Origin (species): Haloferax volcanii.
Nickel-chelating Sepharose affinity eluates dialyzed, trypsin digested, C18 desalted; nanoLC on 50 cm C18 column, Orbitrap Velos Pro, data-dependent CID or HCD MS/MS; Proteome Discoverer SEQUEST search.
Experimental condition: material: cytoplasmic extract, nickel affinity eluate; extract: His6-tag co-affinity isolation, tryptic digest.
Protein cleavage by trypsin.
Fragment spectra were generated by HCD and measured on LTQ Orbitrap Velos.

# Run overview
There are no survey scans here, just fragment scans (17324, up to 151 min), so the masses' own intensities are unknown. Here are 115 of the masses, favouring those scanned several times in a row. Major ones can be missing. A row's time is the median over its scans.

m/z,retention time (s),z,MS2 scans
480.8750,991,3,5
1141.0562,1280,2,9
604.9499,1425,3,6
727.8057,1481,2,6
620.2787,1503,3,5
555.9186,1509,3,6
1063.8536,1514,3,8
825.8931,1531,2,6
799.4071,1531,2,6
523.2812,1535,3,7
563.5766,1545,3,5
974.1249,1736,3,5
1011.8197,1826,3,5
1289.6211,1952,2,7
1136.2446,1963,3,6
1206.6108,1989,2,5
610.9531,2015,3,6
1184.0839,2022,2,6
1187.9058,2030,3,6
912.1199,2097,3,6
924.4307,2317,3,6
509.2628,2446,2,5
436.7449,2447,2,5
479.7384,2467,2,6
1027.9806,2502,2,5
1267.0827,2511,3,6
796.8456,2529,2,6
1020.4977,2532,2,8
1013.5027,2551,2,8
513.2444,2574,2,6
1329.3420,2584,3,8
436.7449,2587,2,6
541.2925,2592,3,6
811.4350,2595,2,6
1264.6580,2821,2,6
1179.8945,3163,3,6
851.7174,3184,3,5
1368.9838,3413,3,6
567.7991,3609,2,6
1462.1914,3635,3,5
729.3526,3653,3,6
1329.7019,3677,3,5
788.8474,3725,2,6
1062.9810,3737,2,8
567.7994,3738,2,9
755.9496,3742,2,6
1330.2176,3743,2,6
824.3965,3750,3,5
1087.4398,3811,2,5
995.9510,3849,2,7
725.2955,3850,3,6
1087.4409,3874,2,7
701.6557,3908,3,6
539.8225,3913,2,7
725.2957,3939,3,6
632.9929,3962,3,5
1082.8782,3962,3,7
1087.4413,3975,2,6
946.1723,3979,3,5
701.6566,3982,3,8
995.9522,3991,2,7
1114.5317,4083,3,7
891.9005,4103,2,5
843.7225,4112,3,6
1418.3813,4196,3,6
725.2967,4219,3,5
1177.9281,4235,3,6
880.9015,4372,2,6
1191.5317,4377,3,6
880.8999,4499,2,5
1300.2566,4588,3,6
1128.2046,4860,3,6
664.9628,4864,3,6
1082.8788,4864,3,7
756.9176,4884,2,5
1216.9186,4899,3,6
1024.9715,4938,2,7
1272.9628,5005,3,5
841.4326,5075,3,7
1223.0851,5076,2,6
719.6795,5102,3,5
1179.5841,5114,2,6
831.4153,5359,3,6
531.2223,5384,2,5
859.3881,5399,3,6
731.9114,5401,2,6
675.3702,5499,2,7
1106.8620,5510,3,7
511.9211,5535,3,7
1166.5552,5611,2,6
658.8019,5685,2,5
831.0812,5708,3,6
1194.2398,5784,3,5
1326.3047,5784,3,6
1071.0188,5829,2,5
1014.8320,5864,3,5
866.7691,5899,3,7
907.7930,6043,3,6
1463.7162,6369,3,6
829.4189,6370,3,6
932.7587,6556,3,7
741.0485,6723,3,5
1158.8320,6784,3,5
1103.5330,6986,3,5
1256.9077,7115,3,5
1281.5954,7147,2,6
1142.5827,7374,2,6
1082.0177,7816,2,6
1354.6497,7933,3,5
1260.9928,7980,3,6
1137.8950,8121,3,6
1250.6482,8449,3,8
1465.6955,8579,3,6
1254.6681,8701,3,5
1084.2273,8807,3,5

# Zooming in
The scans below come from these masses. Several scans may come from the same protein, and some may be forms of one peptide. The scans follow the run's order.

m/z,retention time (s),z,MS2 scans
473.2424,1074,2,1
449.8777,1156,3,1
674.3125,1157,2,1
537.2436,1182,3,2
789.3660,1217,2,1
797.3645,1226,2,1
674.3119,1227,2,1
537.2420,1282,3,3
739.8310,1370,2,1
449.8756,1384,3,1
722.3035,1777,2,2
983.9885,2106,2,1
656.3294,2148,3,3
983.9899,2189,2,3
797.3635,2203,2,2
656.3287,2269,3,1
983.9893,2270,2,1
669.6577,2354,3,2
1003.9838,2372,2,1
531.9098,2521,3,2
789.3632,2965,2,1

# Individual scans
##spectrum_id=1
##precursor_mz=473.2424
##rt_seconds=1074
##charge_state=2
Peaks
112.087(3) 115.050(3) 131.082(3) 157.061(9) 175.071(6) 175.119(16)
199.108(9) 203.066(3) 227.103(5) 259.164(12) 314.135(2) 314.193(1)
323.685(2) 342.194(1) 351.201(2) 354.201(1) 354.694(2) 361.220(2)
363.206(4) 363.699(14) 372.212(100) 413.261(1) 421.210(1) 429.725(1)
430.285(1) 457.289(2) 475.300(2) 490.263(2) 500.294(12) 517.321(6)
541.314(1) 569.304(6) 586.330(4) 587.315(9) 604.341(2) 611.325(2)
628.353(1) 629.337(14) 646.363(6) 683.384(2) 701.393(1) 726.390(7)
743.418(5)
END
Peptide: SDPESVRR (confidence 99%)
Fragment assignments:
  175.119 y1
  430.285 y3
  517.321 y4
  259.164 y4²⁺
  646.363 y5
  323.685 y5²⁺
  743.418 y6
  372.212 y6²⁺
  429.725 y7²⁺
  203.066 b2
  314.193 y2-NH3
  413.261 y3-NH3
  500.294 y4-NH3
  628.353 y5-H2O
  629.337 y5-NH3
  726.390 y6-NH3
  363.206 y6-H2O²⁺
  363.699 y6-NH3²⁺
  421.210 y7-NH3²⁺
  175.071 a2
  199.108 int. PE-CO
  227.103 int. PE
  314.135 int. PES
  569.304 int. PESVR
  112.087 imm(R-NH3)

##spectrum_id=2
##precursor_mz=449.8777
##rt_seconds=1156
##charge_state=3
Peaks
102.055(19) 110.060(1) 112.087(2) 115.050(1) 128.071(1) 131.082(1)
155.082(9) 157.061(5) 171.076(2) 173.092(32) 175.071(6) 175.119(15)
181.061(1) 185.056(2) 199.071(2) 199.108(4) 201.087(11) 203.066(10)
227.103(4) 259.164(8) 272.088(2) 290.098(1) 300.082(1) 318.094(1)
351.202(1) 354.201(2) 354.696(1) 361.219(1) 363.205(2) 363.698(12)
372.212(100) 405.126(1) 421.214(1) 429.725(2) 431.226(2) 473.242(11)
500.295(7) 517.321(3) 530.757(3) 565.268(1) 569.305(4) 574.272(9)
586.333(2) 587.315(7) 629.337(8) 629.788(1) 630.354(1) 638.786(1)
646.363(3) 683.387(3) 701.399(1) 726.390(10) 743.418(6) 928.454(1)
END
Compared with scan 1, this peptide measures about 402.14 Da heavier. Shared peaks include that scan's y1, y4, y4²⁺, y5, y6, y6²⁺ and y7²⁺.
Peptide: AESDSDPESVRR (confidence 99%)
Fragment assignments:
  175.119 y1
  517.321 y4
  259.164 y4²⁺
  646.363 y5
  743.418 y6
  372.212 y6²⁺
  429.725 y7²⁺
  473.242 y8²⁺
  530.757 y9²⁺
  574.272 y10²⁺
  201.087 b2
  500.295 y4-NH3
  629.337 y5-NH3
  726.390 y6-NH3
  363.205 y6-H2O²⁺
  363.698 y6-NH3²⁺
  421.214 y7-NH3²⁺
  928.454 y8-NH3
  565.268 y10-H2O²⁺
  629.788 y11-H2O²⁺
  173.092 a2
  175.071 int. SD-CO
  185.056 int. SD-H2O
  199.108 int. PE-CO
  203.066 int. SD
  227.103 int. PE
  272.088 int. SDS-H2O
  290.098 int. SDS
  300.082 int. DSD-H2O
  318.094 int. DSD
  405.126 int. SDSD
  569.305 int. PESVR
  102.055 imm(E)
  112.087 imm(R-NH3)

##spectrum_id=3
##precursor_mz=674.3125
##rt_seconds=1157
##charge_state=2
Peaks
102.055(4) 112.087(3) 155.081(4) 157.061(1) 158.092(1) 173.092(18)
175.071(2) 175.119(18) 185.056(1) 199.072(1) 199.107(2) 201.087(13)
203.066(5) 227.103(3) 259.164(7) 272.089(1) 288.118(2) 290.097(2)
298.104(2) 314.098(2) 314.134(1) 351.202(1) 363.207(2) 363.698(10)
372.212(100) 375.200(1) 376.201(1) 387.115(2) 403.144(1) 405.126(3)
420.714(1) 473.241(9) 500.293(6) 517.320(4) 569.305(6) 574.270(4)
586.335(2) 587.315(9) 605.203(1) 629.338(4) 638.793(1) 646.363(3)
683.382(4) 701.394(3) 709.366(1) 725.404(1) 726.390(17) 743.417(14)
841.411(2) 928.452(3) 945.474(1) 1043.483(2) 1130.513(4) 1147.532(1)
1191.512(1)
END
Same neutral mass as scan 2, at another charge and at about the same time. Shared peaks include scan 2's b2, y1, y4, y5, y6, y6²⁺, y8²⁺ and y10²⁺.
Peptide: AESDSDPESVRR (confidence 99%)
Fragment assignments:
  175.119 y1
  517.320 y4
  646.363 y5
  743.417 y6
  372.212 y6²⁺
  945.474 y8
  473.241 y8²⁺
  1147.532 y10
  574.270 y10²⁺
  638.793 y11²⁺
  201.087 b2
  288.118 b3
  403.144 b4
  605.203 b6
  158.092 y1-NH3
  500.293 y4-NH3
  629.338 y5-NH3
  725.404 y6-H2O
  726.390 y6-NH3
  363.207 y6-H2O²⁺
  363.698 y6-NH3²⁺
  841.411 y7-NH3
  928.452 y8-NH3
  1043.483 y9-NH3
  1130.513 y10-NH3
  173.092 a2
  175.071 int. SD-CO
  185.056 int. SD-H2O
  199.107 int. PE-CO
  203.066 int. SD
  227.103 int. PE
  272.089 int. SDS-H2O
  290.097 int. SDS
  314.134 int. PES
  405.126 int. SDSD
  569.305 int. PESVR
  102.055 imm(E)
  112.087 imm(R-NH3)

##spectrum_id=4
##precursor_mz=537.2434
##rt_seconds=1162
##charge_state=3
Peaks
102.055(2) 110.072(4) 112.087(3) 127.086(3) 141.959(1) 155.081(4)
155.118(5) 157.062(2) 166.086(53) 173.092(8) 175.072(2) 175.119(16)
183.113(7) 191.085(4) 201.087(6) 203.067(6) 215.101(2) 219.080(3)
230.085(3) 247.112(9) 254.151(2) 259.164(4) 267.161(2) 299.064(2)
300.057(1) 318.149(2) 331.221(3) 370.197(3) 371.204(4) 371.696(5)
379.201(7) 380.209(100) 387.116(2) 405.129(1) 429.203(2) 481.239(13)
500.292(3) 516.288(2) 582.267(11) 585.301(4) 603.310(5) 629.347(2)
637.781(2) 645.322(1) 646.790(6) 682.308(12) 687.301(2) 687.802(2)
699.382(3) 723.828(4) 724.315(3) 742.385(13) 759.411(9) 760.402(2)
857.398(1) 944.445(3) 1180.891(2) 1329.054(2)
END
Peptide: VM[Oxidation]AESDSDP[Oxidation]ESVRR (confidence 70%)
Fragment assignments:
  175.119 y1
  331.221 y2
  259.164 y4²⁺
  759.411 y6
  380.209 y6²⁺
  481.239 y8²⁺
  582.267 y10²⁺
  646.790 y11²⁺
  682.308 y12²⁺
  247.112 b2
  318.149 b3
  500.292 y4-NH3
  742.385 y6-NH3
  371.204 y6-H2O²⁺
  371.696 y6-NH3²⁺
  944.445 y8-NH3
  637.781 y11-H2O²⁺
  183.113 b2-CH4SO
  254.151 b3-CH4SO
  173.092 int. AE-CO
  175.072 int. SD-CO
  191.085 int. M[Oxidation]A-CO
  201.087 int. AE
  203.067 int. SD
  219.080 int. M[Oxidation]A
  405.129 int. SDSD
  585.301 int. P[Oxidation]ESVR
  102.055 imm(E)
  112.087 imm(R-NH3)

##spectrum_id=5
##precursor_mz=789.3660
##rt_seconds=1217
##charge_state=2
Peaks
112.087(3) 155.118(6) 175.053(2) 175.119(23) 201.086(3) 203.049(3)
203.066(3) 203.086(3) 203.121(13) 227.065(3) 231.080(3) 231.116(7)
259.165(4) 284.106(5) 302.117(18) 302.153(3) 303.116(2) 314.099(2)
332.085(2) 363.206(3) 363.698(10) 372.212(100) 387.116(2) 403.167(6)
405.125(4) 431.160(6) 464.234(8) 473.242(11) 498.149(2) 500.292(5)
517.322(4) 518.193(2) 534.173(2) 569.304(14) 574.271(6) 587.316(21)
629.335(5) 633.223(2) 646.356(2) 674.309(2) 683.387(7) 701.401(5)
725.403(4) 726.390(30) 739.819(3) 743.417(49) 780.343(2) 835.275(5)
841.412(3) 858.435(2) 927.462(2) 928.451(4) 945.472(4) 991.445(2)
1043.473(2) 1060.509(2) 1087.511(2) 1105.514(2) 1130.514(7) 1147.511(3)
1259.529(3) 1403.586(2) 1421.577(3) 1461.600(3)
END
Compared with scan 2, the neutral mass is about 230.11 Da heavier. The peaks in common include scan 2's y1, y4, y5, y6, y8²⁺ and y10²⁺.
Peptide: VMAESDSDPESVRR (confidence 99%)
Fragment assignments:
  175.119 y1
  517.322 y4
  646.356 y5
  743.417 y6
  858.435 y7
  945.472 y8
  473.242 y8²⁺
  1060.509 y9
  1147.511 y10
  574.271 y10²⁺
  674.309 y12²⁺
  739.819 y13²⁺
  231.116 b2
  302.153 b3
  1403.586 b13
  500.292 y4-NH3
  629.335 y5-NH3
  725.403 y6-H2O
  726.390 y6-NH3
  841.412 y7-NH3
  927.462 y8-H2O
  928.451 y8-NH3
  464.234 y8-H2O²⁺
  1043.473 y9-NH3
  1130.514 y10-NH3
  1259.529 y11-NH3
  1461.600 y13-NH3
  203.121 a2
  201.086 int. AE
  203.066 int. SD
  203.086 int. MA
  405.125 int. SDSD
  569.304 int. PESVR
  112.087 imm(R-NH3)

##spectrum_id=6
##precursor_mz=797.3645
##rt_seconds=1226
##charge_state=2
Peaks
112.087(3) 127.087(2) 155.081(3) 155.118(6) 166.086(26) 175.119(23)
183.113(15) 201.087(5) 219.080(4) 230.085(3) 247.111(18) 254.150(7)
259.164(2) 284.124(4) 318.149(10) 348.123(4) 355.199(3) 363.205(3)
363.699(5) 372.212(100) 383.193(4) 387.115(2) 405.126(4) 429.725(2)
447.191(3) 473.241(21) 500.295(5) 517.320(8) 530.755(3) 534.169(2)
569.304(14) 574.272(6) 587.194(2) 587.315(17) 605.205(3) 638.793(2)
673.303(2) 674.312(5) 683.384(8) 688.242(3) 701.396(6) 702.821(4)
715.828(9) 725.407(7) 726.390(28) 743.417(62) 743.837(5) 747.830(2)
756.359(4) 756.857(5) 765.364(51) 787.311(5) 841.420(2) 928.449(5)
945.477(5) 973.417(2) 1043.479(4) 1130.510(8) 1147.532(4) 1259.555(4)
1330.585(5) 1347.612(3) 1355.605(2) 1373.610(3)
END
Compared with scan 5, the neutral mass is about 16.00 Da heavier. The peaks in common include that scan's y1, y4, y6, y8, y8²⁺, y10, y10²⁺ and y12²⁺. Shifted by that mass, divided by the ion's charge: that scan's b2 to 247.111, b3 to 318.149, y13²⁺ to 747.830.
Peptide: VM[Oxidation]AESDSDPESVRR (confidence 99%)
Fragment assignments:
  175.119 y1
  517.320 y4
  743.417 y6
  429.725 y7²⁺
  945.477 y8
  473.241 y8²⁺
  530.755 y9²⁺
  1147.532 y10
  574.272 y10²⁺
  638.793 y11²⁺
  1347.612 y12
  674.312 y12²⁺
  747.830 y13²⁺
  247.111 b2
  318.149 b3
  447.191 b4
  500.295 y4-NH3
  725.407 y6-H2O
  726.390 y6-NH3
  841.420 y7-NH3
  928.449 y8-NH3
  1043.479 y9-NH3
  1130.510 y10-NH3
  1259.555 y11-NH3
  1330.585 y12-NH3
  715.828 y13-CH4SO²⁺
  183.113 b2-CH4SO
  254.150 b3-CH4SO
  383.193 b4-CH4SO
  787.311 b8-CH4SO
  1355.605 b13-CH4SO
  765.364 precursor-CH4SO²⁺
  201.087 int. AE
  219.080 int. M[Oxidation]A
  348.123 int. M[Oxidation]AE
  405.126 int. SDSD
  569.304 int. PESVR
  112.087 imm(R-NH3)

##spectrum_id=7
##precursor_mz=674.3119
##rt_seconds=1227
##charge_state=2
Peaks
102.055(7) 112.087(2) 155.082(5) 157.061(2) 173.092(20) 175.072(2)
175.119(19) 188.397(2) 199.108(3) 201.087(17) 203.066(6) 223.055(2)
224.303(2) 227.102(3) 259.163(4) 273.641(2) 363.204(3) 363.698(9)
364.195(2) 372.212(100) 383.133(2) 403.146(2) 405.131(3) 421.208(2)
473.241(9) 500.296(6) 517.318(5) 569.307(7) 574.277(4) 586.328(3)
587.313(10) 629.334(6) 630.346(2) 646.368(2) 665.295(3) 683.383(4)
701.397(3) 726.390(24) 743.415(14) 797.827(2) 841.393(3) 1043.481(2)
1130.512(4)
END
The same precursor as scan 3. Shared peaks include scan 3's b2, b4, y1, y4, y5, y6, y6²⁺ and y8²⁺.
Peptide: AESDSDPESVRR (confidence 99%)
Fragment assignments:
  175.119 y1
  517.318 y4
  646.368 y5
  743.415 y6
  372.212 y6²⁺
  473.241 y8²⁺
  201.087 b2
  403.146 b4
  500.296 y4-NH3
  629.334 y5-NH3
  726.390 y6-NH3
  363.204 y6-H2O²⁺
  363.698 y6-NH3²⁺
  421.208 y7-NH3²⁺
  1043.481 y9-NH3
  1130.512 y10-NH3
  173.092 a2
  175.072 int. SD-CO
  199.108 int. PE-CO
  203.066 int. SD
  227.102 int. PE
  569.307 int. PESVR
  102.055 imm(E)
  112.087 imm(R-NH3)

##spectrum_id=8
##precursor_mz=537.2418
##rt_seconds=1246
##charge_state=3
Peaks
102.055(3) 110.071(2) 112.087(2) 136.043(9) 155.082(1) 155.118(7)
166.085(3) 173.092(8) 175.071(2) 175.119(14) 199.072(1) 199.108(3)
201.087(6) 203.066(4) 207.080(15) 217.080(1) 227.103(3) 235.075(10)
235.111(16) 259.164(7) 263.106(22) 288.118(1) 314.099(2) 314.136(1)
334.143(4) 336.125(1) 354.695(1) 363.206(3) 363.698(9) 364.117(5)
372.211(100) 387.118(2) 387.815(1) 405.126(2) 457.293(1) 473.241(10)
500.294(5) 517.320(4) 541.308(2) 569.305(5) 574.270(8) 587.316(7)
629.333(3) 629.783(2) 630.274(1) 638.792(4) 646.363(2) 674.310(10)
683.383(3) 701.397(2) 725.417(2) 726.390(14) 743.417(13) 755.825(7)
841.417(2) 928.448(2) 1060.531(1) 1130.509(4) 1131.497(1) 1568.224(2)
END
Relative to scan 5, the neutral mass is about 31.99 Da heavier. Recurring here: that scan's y1, y4, y5, y6, y8²⁺, y10²⁺ and y12²⁺. Shifted by that mass, divided by the ion's charge: that scan's b2 to 263.106, b3 to 334.143, y13²⁺ to 755.825.
Peptide: VM[Dioxidation]AESDSDPESVRR (confidence 90%)
Fragment assignments:
  175.119 y1
  517.320 y4
  259.164 y4²⁺
  646.363 y5
  743.417 y6
  372.211 y6²⁺
  473.241 y8²⁺
  574.270 y10²⁺
  638.792 y11²⁺
  674.310 y12²⁺
  755.825 y13²⁺
  263.106 b2
  334.143 b3
  500.294 y4-NH3
  629.333 y5-NH3
  726.390 y6-NH3
  363.206 y6-H2O²⁺
  363.698 y6-NH3²⁺
  841.417 y7-NH3
  928.448 y8-NH3
  1130.509 y10-NH3
  629.783 y11-H2O²⁺
  630.274 y11-NH3²⁺
  235.111 a2
  173.092 int. AE-CO
  175.071 int. SD-CO
  199.072 int. ES-H2O
  199.108 int. PE-CO
  201.087 int. AE
  203.066 int. SD
  207.080 int. M[Dioxidation]A-CO
  217.080 int. ES
  227.103 int. PE
  235.075 int. M[Dioxidation]A
  288.118 int. AES
  314.136 int. PES
  364.117 int. M[Dioxidation]AE
  405.126 int. SDSD
  569.305 int. PESVR
  102.055 imm(E)
  112.087 imm(R-NH3)

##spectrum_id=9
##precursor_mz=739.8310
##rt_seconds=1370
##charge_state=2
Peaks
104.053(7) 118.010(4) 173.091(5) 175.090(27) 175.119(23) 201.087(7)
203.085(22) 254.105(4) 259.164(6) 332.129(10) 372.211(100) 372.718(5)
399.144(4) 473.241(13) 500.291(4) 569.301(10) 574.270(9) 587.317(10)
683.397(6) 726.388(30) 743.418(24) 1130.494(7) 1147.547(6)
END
Against scan 5, this peptide measures about 99.07 Da lighter. Recurring here: scan 5's y1, y6, y8²⁺ and y10²⁺. Shifted by that mass: that scan's b3 to 203.085 (b2 here).
Peptide: MAESDSDPESVRR (confidence 90%)
Fragment assignments:
  175.119 y1
  743.418 y6
  372.211 y6²⁺
  473.241 y8²⁺
  574.270 y10²⁺
  203.085 b2
  332.129 b3
  500.291 y4-NH3
  726.388 y6-NH3
  175.090 a2
  173.091 int. AE-CO
  201.087 int. AE
  569.301 int. PESVR
  104.053 imm(M)

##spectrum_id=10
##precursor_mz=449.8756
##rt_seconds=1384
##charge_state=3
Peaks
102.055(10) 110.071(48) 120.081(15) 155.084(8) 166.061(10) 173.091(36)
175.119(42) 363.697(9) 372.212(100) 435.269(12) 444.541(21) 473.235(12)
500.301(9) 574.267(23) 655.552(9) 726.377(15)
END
The same neutral mass as scan 7, at another charge, but 3 min later. Recurring here: scan 7's y1, y6²⁺ and y8²⁺.
Peptide: AESDSDPESVRR (confidence 85%)
Fragment assignments:
  175.119 y1
  372.212 y6²⁺
  473.235 y8²⁺
  574.267 y10²⁺
  500.301 y4-NH3
  726.377 y6-NH3
  363.697 y6-NH3²⁺
  173.091 a2
  102.055 imm(E)

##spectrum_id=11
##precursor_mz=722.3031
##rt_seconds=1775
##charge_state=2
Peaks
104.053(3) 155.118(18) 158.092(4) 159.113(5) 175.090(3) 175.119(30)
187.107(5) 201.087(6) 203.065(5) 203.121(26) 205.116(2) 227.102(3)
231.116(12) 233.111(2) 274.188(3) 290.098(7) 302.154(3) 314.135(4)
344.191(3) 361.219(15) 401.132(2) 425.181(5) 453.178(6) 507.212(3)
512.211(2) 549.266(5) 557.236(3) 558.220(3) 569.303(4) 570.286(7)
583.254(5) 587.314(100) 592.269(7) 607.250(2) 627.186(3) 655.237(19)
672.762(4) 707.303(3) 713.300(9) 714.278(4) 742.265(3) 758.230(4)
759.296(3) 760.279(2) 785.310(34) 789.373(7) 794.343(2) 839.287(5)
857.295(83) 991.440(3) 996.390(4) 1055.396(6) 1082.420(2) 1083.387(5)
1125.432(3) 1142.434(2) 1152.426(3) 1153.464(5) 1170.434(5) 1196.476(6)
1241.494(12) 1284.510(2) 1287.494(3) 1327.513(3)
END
Compared with scan 5, the neutral mass is about 134.13 Da lighter. Recurring here: that scan's b2, b3 and y1. Moved by the same mass, divided by the ion's charge: scan 5's y12²⁺ to 607.250 (y11²⁺ here).
Peptide: VMAESDSDPESVR, carrying a sodium ion in place of a proton (+21.982 Da) at an undetermined site (confidence 90%)
Fragment assignments:
  175.119 y1
  274.188 y2
  361.219 y3
  587.314 y5
  789.373 y7
  991.440 y9
  607.250 y11²⁺
  231.116 b2
  302.154 b3
  453.178 b4
  655.237 b6
  742.265 b7
  857.295 b8
  1083.387 b10
  158.092 y1-NH3
  344.191 y3-NH3
  569.303 y5-H2O
  570.286 y5-NH3
  1125.432 y10-NH3
  1196.476 y11-NH3
  1327.513 y12-NH3
  839.287 b8-H2O
  203.121 a2
  425.181 a4
  714.278 a7
  1055.396 a10
  713.300 precursor-H2O²⁺
  159.113 int. SV-CO
  187.107 int. SV
  203.065 int. SD
  227.102 int. PE
  290.098 int. SDS
  314.135 int. PES
  104.053 imm(M)

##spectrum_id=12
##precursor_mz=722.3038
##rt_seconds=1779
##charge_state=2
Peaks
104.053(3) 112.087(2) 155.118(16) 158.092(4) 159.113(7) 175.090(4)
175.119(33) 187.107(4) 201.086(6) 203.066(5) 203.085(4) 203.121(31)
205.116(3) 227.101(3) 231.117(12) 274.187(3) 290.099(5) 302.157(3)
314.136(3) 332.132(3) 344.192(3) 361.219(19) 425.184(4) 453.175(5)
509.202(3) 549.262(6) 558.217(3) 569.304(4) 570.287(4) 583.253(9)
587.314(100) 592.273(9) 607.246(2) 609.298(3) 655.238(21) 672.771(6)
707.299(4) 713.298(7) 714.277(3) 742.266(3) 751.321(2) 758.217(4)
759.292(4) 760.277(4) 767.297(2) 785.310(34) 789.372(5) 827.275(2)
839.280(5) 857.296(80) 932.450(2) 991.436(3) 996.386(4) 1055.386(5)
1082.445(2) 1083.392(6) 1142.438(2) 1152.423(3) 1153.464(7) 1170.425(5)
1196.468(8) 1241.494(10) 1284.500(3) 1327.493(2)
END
Same precursor as scan 11 and at about the same time. Recurring here: that scan's b10, y1, y2, y3, y5, y7, y9 and y11²⁺.
Peptide: VMAESDSDPESVR with a sodium ion in place of a proton (+21.982 Da); the site is not settled (confidence 90%)
Fragment assignments:
  175.119 y1
  274.187 y2
  361.219 y3
  587.314 y5
  789.372 y7
  991.436 y9
  607.246 y11²⁺
  672.771 y12²⁺
  231.117 b2
  302.157 b3
  453.175 b4
  655.238 b6
  742.266 b7
  857.296 b8
  1083.392 b10
  1170.425 b11
  158.092 y1-NH3
  344.192 y3-NH3
  569.304 y5-H2O
  570.287 y5-NH3
  1196.468 y11-NH3
  1327.493 y12-NH3
  839.280 b8-H2O
  1152.423 b11-H2O
  203.121 a2
  425.184 a4
  714.277 a7
  713.298 precursor-H2O²⁺
  159.113 int. SV-CO
  175.090 int. MA-CO
  187.107 int. SV
  203.066 int. SD
  203.085 int. MA
  227.101 int. PE
  290.099 int. SDS
  314.136 int. PES
  104.053 imm(M)
  112.087 imm(R-NH3)

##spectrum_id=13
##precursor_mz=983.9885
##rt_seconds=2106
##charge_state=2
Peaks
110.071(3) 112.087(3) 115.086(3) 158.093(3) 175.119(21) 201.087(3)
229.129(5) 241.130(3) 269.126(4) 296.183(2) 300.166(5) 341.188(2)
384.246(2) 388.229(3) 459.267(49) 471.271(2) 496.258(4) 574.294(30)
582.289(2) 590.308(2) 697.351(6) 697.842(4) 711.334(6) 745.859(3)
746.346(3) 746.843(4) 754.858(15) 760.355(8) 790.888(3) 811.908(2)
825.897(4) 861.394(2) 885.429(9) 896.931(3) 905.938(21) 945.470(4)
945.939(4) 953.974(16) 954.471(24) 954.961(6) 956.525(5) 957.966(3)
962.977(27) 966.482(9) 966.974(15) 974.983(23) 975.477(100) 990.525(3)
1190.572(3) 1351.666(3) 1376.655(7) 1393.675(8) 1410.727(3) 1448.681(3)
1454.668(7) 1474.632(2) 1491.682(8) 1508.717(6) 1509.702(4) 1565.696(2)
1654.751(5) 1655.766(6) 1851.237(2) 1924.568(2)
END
Peptide: RRAEAAID[Dehydrated]AAAEADDAAAAR (confidence 75%); alternatively RRAEAAIDAAAE[Dehydrated]ADDAAAAR (confidence 5%)
The peaks do not settle the modification site.
Fragment assignments, taking the likeliest candidate:
  175.119 y1
  388.229 y4
  459.267 y5
  574.294 y6
  760.355 y8
  1454.668 y16
  1654.751 y18
  905.938 y19²⁺
  384.246 b3
  1393.675 b14
  697.351 b14²⁺
  1508.717 b15
  754.858 b15²⁺
  825.897 b17²⁺
  896.931 b19²⁺
  158.093 y1-NH3
  229.129 y2-NH3
  300.166 y3-NH3
  1565.696 y17-H2O
  296.183 b2-NH3
  496.258 b4-NH3
  990.525 b10-NH3
  1376.655 b14-NH3
  1491.682 b15-NH3
  745.859 b15-H2O²⁺
  746.346 b15-NH3²⁺
  974.983 precursor-H2O²⁺
  975.477 precursor-NH3²⁺
  201.087 int. AE
  112.087 imm(R-NH3)
  746.843 b15-NH3²⁺ isotope
  1655.766 y18 isotope

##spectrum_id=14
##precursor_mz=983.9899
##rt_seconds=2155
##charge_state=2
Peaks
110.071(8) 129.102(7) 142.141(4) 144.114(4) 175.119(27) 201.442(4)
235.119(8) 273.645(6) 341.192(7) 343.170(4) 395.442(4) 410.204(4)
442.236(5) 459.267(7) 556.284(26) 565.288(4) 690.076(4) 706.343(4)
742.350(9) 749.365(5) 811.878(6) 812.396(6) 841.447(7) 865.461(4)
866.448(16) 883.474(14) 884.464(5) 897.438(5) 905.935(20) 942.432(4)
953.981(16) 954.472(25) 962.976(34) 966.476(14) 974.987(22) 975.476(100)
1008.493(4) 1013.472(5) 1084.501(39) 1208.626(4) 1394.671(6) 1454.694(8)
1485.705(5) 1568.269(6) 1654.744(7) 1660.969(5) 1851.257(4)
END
Peptide: RRAEAAIDAAAEADD[Dehydrated]AAAAR (confidence 90%)
Fragment assignments:
  175.119 y1
  459.267 y5
  556.284 y6
  742.350 y8
  942.432 y10
  1013.472 y11
  1084.501 y12
  1454.694 y16
  1654.744 y18
  905.935 y19²⁺
  883.474 b8
  706.343 b14²⁺
  442.236 y5-NH3
  897.438 y19-NH3²⁺
  865.461 b8-H2O
  866.448 b8-NH3
  1394.671 b14-NH3
  974.987 precursor-H2O²⁺
  975.476 precursor-NH3²⁺

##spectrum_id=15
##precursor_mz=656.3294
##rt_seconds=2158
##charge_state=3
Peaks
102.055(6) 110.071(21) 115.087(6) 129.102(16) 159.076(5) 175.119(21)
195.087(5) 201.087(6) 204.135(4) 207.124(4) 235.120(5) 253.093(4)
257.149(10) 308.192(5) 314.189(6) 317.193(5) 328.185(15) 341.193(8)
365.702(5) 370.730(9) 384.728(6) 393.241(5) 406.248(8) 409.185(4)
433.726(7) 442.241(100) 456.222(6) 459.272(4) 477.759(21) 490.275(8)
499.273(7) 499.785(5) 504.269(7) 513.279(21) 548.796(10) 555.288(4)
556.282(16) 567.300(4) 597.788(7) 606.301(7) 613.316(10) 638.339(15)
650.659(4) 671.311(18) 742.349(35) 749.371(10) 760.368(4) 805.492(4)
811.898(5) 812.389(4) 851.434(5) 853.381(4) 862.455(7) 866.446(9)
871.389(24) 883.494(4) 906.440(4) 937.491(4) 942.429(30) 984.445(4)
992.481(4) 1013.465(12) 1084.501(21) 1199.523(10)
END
The same neutral mass as scan 14, at another charge and at about the same time. The peaks in common include that scan's y1, y5, y6, y8, y10, y11 and y12.
Peptide: RRAEAAIDAAAEADD[Dehydrated]AAAAR (confidence 85%)
Fragment assignments:
  175.119 y1
  317.193 y3
  459.272 y5
  556.282 y6
  671.311 y7
  742.349 y8
  871.389 y9
  942.429 y10
  1013.465 y11
  1084.501 y12
  1199.523 y13
  257.149 b4²⁺
  328.185 b6²⁺
  384.728 b7²⁺
  442.241 b8²⁺
  477.759 b9²⁺
  513.279 b10²⁺
  548.796 b11²⁺
  613.316 b12²⁺
  853.381 y9-H2O
  567.300 b5-NH3
  638.339 b6-NH3
  866.446 b8-NH3
  433.726 b8-NH3²⁺
  937.491 b9-NH3
  504.269 b10-H2O²⁺
  650.659 precursor-NH3³⁺
  201.087 int. AE
  102.055 imm(E)

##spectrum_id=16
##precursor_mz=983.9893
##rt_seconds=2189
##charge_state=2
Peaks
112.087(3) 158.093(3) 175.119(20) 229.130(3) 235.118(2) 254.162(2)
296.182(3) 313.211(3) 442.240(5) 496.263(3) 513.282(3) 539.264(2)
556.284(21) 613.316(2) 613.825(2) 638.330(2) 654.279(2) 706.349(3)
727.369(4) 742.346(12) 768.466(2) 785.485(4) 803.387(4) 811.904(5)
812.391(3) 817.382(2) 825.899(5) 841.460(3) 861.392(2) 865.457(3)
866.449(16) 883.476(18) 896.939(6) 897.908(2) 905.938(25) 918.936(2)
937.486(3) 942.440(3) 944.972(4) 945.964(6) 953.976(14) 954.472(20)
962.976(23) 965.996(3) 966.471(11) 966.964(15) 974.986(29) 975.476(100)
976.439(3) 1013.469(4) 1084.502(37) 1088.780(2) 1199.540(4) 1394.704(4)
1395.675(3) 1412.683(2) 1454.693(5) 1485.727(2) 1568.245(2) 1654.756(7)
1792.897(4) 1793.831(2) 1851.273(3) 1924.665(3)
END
The same precursor as scan 14. Recurring here: scan 14's y6, y8, y10, y11, y12, y16, y18 and y19²⁺.
Peptide: RRAEAAIDAAAEADD[Dehydrated]AAAAR (confidence 85%)
Fragment assignments:
  175.119 y1
  556.284 y6
  742.346 y8
  942.440 y10
  1013.469 y11
  1084.502 y12
  1199.540 y13
  1454.693 y16
  1654.756 y18
  905.938 y19²⁺
  313.211 b2
  513.282 b4
  883.476 b8
  613.316 b12²⁺
  706.349 b14²⁺
  825.899 b17²⁺
  896.939 b19²⁺
  158.093 y1-NH3
  229.130 y2-NH3
  442.240 y5-NH3
  539.264 y6-NH3
  654.279 y7-NH3
  1793.831 y19-NH3
  296.182 b2-NH3
  496.263 b4-NH3
  638.330 b6-NH3
  865.457 b8-H2O
  866.449 b8-NH3
  937.486 b9-NH3
  817.382 b17-NH3²⁺
  974.986 precursor-H2O²⁺
  975.476 precursor-NH3²⁺
  112.087 imm(R-NH3)

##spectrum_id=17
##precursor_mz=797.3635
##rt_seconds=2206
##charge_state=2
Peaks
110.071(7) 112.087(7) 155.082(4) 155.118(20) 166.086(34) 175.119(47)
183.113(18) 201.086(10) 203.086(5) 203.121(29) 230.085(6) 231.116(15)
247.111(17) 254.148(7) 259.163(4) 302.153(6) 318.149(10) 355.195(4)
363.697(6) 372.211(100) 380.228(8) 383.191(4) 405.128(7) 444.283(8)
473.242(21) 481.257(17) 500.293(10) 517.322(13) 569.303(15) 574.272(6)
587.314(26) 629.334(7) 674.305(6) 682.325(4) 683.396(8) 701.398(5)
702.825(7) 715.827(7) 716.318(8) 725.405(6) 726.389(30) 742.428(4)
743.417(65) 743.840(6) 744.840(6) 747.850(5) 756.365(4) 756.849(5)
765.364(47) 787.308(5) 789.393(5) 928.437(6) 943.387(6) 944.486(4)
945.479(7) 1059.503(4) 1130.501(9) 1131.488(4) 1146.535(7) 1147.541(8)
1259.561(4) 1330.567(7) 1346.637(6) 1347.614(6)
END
Same precursor as scan 6, but 16 min later. The peaks in common include scan 6's y4, y6, y8, y8²⁺, y10, y10²⁺, y12 and y12²⁺.
Peptide: VM[Oxidation]AESDSDPESVRR (confidence 99%)
Fragment assignments:
  175.119 y1
  517.322 y4
  743.417 y6
  945.479 y8
  473.242 y8²⁺
  1147.541 y10
  574.272 y10²⁺
  1347.614 y12
  674.305 y12²⁺
  247.111 b2
  318.149 b3
  500.293 y4-NH3
  629.334 y5-NH3
  725.405 y6-H2O
  726.389 y6-NH3
  1130.501 y10-NH3
  1259.561 y11-NH3
  183.113 b2-CH4SO
  254.148 b3-CH4SO
  383.191 b4-CH4SO
  787.308 b8-CH4SO
  765.364 precursor-CH4SO²⁺
  405.128 int. SDSD
  569.303 int. PESVR
  112.087 imm(R-NH3)

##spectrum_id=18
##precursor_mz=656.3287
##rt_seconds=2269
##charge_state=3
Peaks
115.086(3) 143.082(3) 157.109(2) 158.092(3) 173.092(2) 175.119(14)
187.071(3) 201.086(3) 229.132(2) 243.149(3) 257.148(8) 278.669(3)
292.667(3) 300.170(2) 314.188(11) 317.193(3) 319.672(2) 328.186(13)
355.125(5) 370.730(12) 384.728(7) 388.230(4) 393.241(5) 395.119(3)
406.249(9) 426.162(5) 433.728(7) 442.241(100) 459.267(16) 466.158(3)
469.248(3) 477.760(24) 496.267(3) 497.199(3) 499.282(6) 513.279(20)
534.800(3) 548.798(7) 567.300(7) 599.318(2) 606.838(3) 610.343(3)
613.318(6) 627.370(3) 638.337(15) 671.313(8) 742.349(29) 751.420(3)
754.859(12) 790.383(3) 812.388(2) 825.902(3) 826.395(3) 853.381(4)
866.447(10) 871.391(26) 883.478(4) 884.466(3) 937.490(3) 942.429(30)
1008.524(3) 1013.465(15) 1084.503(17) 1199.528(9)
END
Peptide: RRAEAAIDAAAEAD[Dehydrated]DAAAAR (confidence 45%); alternatively RRAEAAIDAAAEADD[Dehydrated]AAAAR (confidence 45%)
The peaks do not settle the modification site.
Fragment assignments, taking the likeliest candidate:
  175.119 y1
  317.193 y3
  388.230 y4
  459.267 y5
  671.313 y7
  742.349 y8
  871.391 y9
  942.429 y10
  1013.465 y11
  1084.503 y12
  1199.528 y13
  157.109 b2²⁺
  257.148 b4²⁺
  292.667 b5²⁺
  328.186 b6²⁺
  384.728 b7²⁺
  883.478 b8
  442.241 b8²⁺
  477.760 b9²⁺
  513.279 b10²⁺
  548.798 b11²⁺
  613.318 b12²⁺
  754.859 b15²⁺
  790.383 b16²⁺
  825.902 b17²⁺
  158.092 y1-NH3
  229.132 y2-NH3
  300.170 y3-NH3
  853.381 y9-H2O
  496.267 b4-NH3
  567.300 b5-NH3
  638.337 b6-NH3
  319.672 b6-NH3²⁺
  751.420 b7-NH3
  866.447 b8-NH3
  433.728 b8-NH3²⁺
  937.490 b9-NH3
  469.248 b9-NH3²⁺
  1008.524 b10-NH3
  115.086 int. AA-CO
  143.082 int. AA
  173.092 int. AE-CO
  187.071 int. DA
  201.086 int. AE
  355.125 int. AD[Dehydrated]DA

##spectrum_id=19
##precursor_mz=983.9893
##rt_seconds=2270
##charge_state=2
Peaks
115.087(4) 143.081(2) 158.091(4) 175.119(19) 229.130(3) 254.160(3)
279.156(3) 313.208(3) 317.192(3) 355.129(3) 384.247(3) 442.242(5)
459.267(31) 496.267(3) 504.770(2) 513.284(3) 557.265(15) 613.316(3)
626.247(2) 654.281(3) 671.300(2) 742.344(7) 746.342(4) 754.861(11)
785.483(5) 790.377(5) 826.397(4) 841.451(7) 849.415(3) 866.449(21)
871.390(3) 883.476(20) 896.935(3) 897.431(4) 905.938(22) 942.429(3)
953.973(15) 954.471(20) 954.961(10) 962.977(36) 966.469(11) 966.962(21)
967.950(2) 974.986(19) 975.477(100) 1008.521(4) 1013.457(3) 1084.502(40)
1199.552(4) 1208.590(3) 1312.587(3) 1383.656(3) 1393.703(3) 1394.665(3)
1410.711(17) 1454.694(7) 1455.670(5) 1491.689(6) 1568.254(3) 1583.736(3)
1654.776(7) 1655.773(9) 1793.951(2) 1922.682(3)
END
The same precursor as scan 16. The peaks in common include that scan's y8, y10, y11, y12, y13, y16, y18 and y19²⁺.
Peptide: RRAEAAIDAAAEADD[Dehydrated]AAAAR (confidence 65%); alternatively RRAEAAIDAAAEAD[Dehydrated]DAAAAR (confidence 25%)
The peaks do not settle the modification site.
Fragment assignments, taking the likeliest candidate:
  175.119 y1
  317.192 y3
  459.267 y5
  671.300 y7
  742.344 y8
  871.390 y9
  942.429 y10
  1013.457 y11
  1084.502 y12
  1199.552 y13
  1312.587 y14
  1383.656 y15
  1454.694 y16
  1583.736 y17
  1654.776 y18
  905.938 y19²⁺
  313.208 b2
  384.247 b3
  513.284 b4
  883.476 b8
  613.316 b12²⁺
  754.861 b15²⁺
  790.377 b16²⁺
  896.935 b19²⁺
  158.091 y1-NH3
  229.130 y2-NH3
  442.242 y5-NH3
  654.281 y7-NH3
  897.431 y19-NH3²⁺
  496.267 b4-NH3
  866.449 b8-NH3
  1008.521 b10-NH3
  504.770 b10-NH3²⁺
  1208.590 b12-NH3
  1393.703 b14-H2O
  1394.665 b14-NH3
  1491.689 b15-NH3
  746.342 b15-NH3²⁺
  974.986 precursor-H2O²⁺
  975.477 precursor-NH3²⁺
  115.087 int. AA-CO
  143.081 int. AA
  1655.773 y18 isotope

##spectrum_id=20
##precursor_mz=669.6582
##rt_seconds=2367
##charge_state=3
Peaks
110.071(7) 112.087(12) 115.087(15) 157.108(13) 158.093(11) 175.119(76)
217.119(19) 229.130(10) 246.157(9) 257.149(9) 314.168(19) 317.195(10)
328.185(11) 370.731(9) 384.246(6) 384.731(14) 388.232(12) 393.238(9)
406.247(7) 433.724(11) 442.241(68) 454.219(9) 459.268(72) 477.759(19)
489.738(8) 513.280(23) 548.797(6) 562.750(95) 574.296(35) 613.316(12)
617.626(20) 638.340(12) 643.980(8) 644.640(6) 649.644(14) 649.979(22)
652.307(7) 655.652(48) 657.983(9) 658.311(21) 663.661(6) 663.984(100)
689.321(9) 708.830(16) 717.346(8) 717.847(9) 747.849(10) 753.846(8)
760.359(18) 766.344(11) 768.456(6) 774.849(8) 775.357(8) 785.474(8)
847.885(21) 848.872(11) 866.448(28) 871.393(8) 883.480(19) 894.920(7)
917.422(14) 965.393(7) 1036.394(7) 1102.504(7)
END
Relative to scan 15, the neutral mass is about 39.99 Da heavier. Shared peaks include scan 15's b6²⁺, b7²⁺, b8²⁺, b9²⁺, b11²⁺, y1, y3 and y5.
Peptide: RRAEAAIDAAAEADDAAAAR with a sodium ion in place of a proton (+21.982 Da); the site is not settled (confidence 90%)
Fragment assignments:
  175.119 y1
  246.157 y2
  317.195 y3
  388.232 y4
  459.268 y5
  574.296 y6
  689.321 y7
  760.359 y8
  562.750 y12²⁺
  747.849 y16²⁺
  847.885 y18²⁺
  617.626 y19³⁺
  157.108 b2²⁺
  384.246 b3
  257.149 b4²⁺
  328.185 b6²⁺
  768.456 b7
  384.731 b7²⁺
  883.480 b8
  442.241 b8²⁺
  477.759 b9²⁺
  548.797 b11²⁺
  717.346 b14²⁺
  774.849 b15²⁺
  158.093 y1-NH3
  229.130 y2-NH3
  965.393 y10-NH3
  917.422 y19-NH3²⁺
  638.340 b6-NH3
  866.448 b8-NH3
  433.724 b8-NH3²⁺
  708.830 b14-NH3²⁺
  766.344 b15-NH3²⁺
  663.661 precursor-H2O³⁺
  663.984 precursor-NH3³⁺
  112.087 imm(R-NH3)
  717.847 b14²⁺ isotope
  775.357 b15²⁺ isotope

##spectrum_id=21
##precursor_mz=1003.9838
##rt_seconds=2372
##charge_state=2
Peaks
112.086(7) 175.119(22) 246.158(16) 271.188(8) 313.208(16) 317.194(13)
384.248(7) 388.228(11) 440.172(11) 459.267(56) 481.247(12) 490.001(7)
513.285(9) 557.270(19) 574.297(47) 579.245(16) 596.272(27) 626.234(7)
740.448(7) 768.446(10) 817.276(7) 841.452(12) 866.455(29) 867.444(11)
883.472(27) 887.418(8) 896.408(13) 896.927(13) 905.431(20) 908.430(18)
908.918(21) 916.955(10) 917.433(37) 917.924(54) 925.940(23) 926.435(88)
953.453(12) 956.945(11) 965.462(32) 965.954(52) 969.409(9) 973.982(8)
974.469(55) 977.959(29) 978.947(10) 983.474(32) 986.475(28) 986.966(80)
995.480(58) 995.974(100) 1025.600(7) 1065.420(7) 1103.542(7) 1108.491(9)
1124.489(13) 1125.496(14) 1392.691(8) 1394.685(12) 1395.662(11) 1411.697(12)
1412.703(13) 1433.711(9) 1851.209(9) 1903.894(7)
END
Same neutral mass as scan 20, in a different charge state and at about the same time. A modification may sit on another residue here, which would move the fragments between the two sites. Recurring here: that scan's b3, b7, b8, y1, y2, y3, y4 and y5.
Peptide: RRAEAAIDAAAEADDAAAAR with a sodium ion in place of a proton (+21.982 Da); the site is not settled (confidence 90%)
Fragment assignments:
  175.119 y1
  246.158 y2
  317.194 y3
  388.228 y4
  459.267 y5
  596.272 y6
  1124.489 y12
  925.940 y19²⁺
  313.208 b2
  384.248 b3
  513.285 b4
  768.446 b7
  883.472 b8
  1411.697 b14
  579.245 y6-NH3
  917.433 y19-NH3²⁺
  866.455 b8-NH3
  1394.685 b14-NH3
  908.430 b19-NH3²⁺
  740.448 a7
  995.480 precursor-NH3²⁺
  112.086 imm(R-NH3)
  995.974 precursor-NH3²⁺ isotope
  1125.496 y12 isotope
  1412.703 b14 isotope

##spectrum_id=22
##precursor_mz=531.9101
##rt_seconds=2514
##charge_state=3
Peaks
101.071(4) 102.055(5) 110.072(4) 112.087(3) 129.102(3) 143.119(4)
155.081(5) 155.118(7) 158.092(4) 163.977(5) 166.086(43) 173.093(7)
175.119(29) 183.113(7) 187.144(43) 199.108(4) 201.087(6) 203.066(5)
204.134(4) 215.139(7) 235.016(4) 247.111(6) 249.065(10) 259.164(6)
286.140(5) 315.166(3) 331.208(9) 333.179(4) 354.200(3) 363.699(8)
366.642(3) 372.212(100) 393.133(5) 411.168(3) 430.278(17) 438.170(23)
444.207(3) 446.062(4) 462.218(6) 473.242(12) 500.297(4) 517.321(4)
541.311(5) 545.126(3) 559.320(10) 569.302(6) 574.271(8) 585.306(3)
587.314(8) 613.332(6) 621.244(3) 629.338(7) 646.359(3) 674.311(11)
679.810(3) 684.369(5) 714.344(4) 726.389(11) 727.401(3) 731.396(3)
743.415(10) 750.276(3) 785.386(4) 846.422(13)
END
Same neutral mass as scan 17, in a different charge state, but 5 min later. Recurring here: scan 17's b2, y1, y4, y6, y8²⁺, y10²⁺ and y12²⁺.
Peptide: VM[Oxidation]AESDSDPESVRR (confidence 99%)
Fragment assignments:
  175.119 y1
  517.321 y4
  259.164 y4²⁺
  646.359 y5
  743.415 y6
  372.212 y6²⁺
  473.242 y8²⁺
  574.271 y10²⁺
  674.311 y12²⁺
  247.111 b2
  158.092 y1-NH3
  500.297 y4-NH3
  629.338 y5-NH3
  726.389 y6-NH3
  363.699 y6-NH3²⁺
  183.113 b2-CH4SO
  569.302 int. PESVR
  102.055 imm(E)
  112.087 imm(R-NH3)

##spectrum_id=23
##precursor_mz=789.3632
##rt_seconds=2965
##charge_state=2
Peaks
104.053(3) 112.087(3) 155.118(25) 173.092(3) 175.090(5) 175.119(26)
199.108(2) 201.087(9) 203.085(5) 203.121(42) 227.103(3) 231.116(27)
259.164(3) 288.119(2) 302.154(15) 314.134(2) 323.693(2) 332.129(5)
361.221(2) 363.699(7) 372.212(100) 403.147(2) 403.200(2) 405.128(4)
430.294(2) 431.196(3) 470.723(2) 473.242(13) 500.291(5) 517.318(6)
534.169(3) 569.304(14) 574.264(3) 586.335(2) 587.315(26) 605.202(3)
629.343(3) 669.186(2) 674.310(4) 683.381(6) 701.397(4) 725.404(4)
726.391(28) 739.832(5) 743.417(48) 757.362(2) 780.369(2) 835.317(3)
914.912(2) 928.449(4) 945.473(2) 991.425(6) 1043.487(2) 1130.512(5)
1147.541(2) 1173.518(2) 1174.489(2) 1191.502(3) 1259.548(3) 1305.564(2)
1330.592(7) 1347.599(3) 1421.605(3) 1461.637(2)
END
The same precursor as scan 5, but 29 min later. Recurring here: scan 5's y1, y4, y6, y8, y8²⁺, y10²⁺, y12²⁺ and y13²⁺.
Peptide: VMAESDSDPESVRR (confidence 99%)
Fragment assignments:
  175.119 y1
  430.294 y3
  517.318 y4
  743.417 y6
  945.473 y8
  473.242 y8²⁺
  1147.541 y10
  574.264 y10²⁺
  1347.599 y12
  674.310 y12²⁺
  739.832 y13²⁺
  231.116 b2
  302.154 b3
  431.196 b4
  835.317 b8
  500.291 y4-NH3
  629.343 y5-NH3
  725.404 y6-H2O
  726.391 y6-NH3
  928.449 y8-NH3
  1043.487 y9-NH3
  1130.512 y10-NH3
  1259.548 y11-NH3
  1330.592 y12-NH3
  1461.637 y13-NH3
  203.121 a2
  403.200 a4
  780.369 precursor-H2O²⁺
  173.092 int. AE-CO
  175.090 int. MA-CO
  199.108 int. PE-CO
  201.087 int. AE
  203.085 int. MA
  227.103 int. PE
  288.119 int. AES
  314.134 int. PES
  332.129 int. MAE
  403.147 int. AESD
  405.128 int. SDSD
  569.304 int. PESVR
  104.053 imm(M)
  112.087 imm(R-NH3)

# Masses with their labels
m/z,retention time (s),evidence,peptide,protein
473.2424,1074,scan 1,SDPESVRR,NUDIX domain-containing protein (A0A8T5C3S2)
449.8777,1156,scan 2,AESDSDPESVRR,NUDIX domain-containing protein (A0A8T5C3S2)
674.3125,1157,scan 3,AESDSDPESVRR,NUDIX domain-containing protein (A0A8T5C3S2)
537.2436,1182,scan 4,VM[Oxidation]AESDSDP[Oxidation]ESVRR (uncertain),"NUDIX domain-containing protein (A0A8T5C3S2), if the peptide is right"
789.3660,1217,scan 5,VMAESDSDPESVRR,NUDIX domain-containing protein (A0A8T5C3S2)
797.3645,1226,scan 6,VM[Oxidation]AESDSDPESVRR,NUDIX domain-containing protein (A0A8T5C3S2)
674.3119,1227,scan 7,AESDSDPESVRR,NUDIX domain-containing protein (A0A8T5C3S2)
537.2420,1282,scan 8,VM[Dioxidation]AESDSDPESVRR,NUDIX domain-containing protein (A0A8T5C3S2)
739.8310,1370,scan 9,MAESDSDPESVRR,NUDIX domain-containing protein (A0A8T5C3S2)
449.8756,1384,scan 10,AESDSDPESVRR,NUDIX domain-containing protein (A0A8T5C3S2)
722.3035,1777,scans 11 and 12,VMAESDSDPESVR + a sodium ion in place of a proton (+21.982 Da) (site open),NUDIX domain-containing protein (A0A8T5C3S2)
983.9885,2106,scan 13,RRAEAAID[Dehydrated]AAAEADDAAAAR (uncertain),"NUDIX domain-containing protein (A0A8T5C3S2), if the peptide is right"
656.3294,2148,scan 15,RRAEAAIDAAAEADD[Dehydrated]AAAAR,NUDIX domain-containing protein (A0A8T5C3S2)
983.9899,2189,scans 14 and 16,RRAEAAIDAAAEADD[Dehydrated]AAAAR,NUDIX domain-containing protein (A0A8T5C3S2)
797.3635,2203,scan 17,VM[Oxidation]AESDSDPESVRR,NUDIX domain-containing protein (A0A8T5C3S2)
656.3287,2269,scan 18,RRAEAAIDAAAEAD[Dehydrated]DAAAAR (site uncertain),NUDIX domain-containing protein (A0A8T5C3S2)
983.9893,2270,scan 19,RRAEAAIDAAAEADD[Dehydrated]AAAAR (site uncertain),NUDIX domain-containing protein (A0A8T5C3S2)
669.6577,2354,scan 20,RRAEAAIDAAAEADDAAAAR with a sodium ion in place of a proton (+21.982 Da); the site is not settled,NUDIX domain-containing protein (A0A8T5C3S2)
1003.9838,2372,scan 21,"RRAEAAIDAAAEADDAAAAR plus a sodium ion in place of a proton (+21.982 Da), site not determined",NUDIX domain-containing protein (A0A8T5C3S2)
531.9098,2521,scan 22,VM[Oxidation]AESDSDPESVRR,NUDIX domain-containing protein (A0A8T5C3S2)
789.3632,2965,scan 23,VMAESDSDPESVRR,NUDIX domain-containing protein (A0A8T5C3S2)

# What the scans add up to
- Scans 1, 2, 3, 5, 6, 7, 8, 9, 10, 11, 12, 14, 15, 16, 17, 18, 19, 20, 21, 22 and 23: 6 peptides of NUDIX domain-containing protein (JK351_12485, A0A8T5C3S2). These scans cover residues 192-224 of its 413 residues. Scans 4 and 13 may belong here too.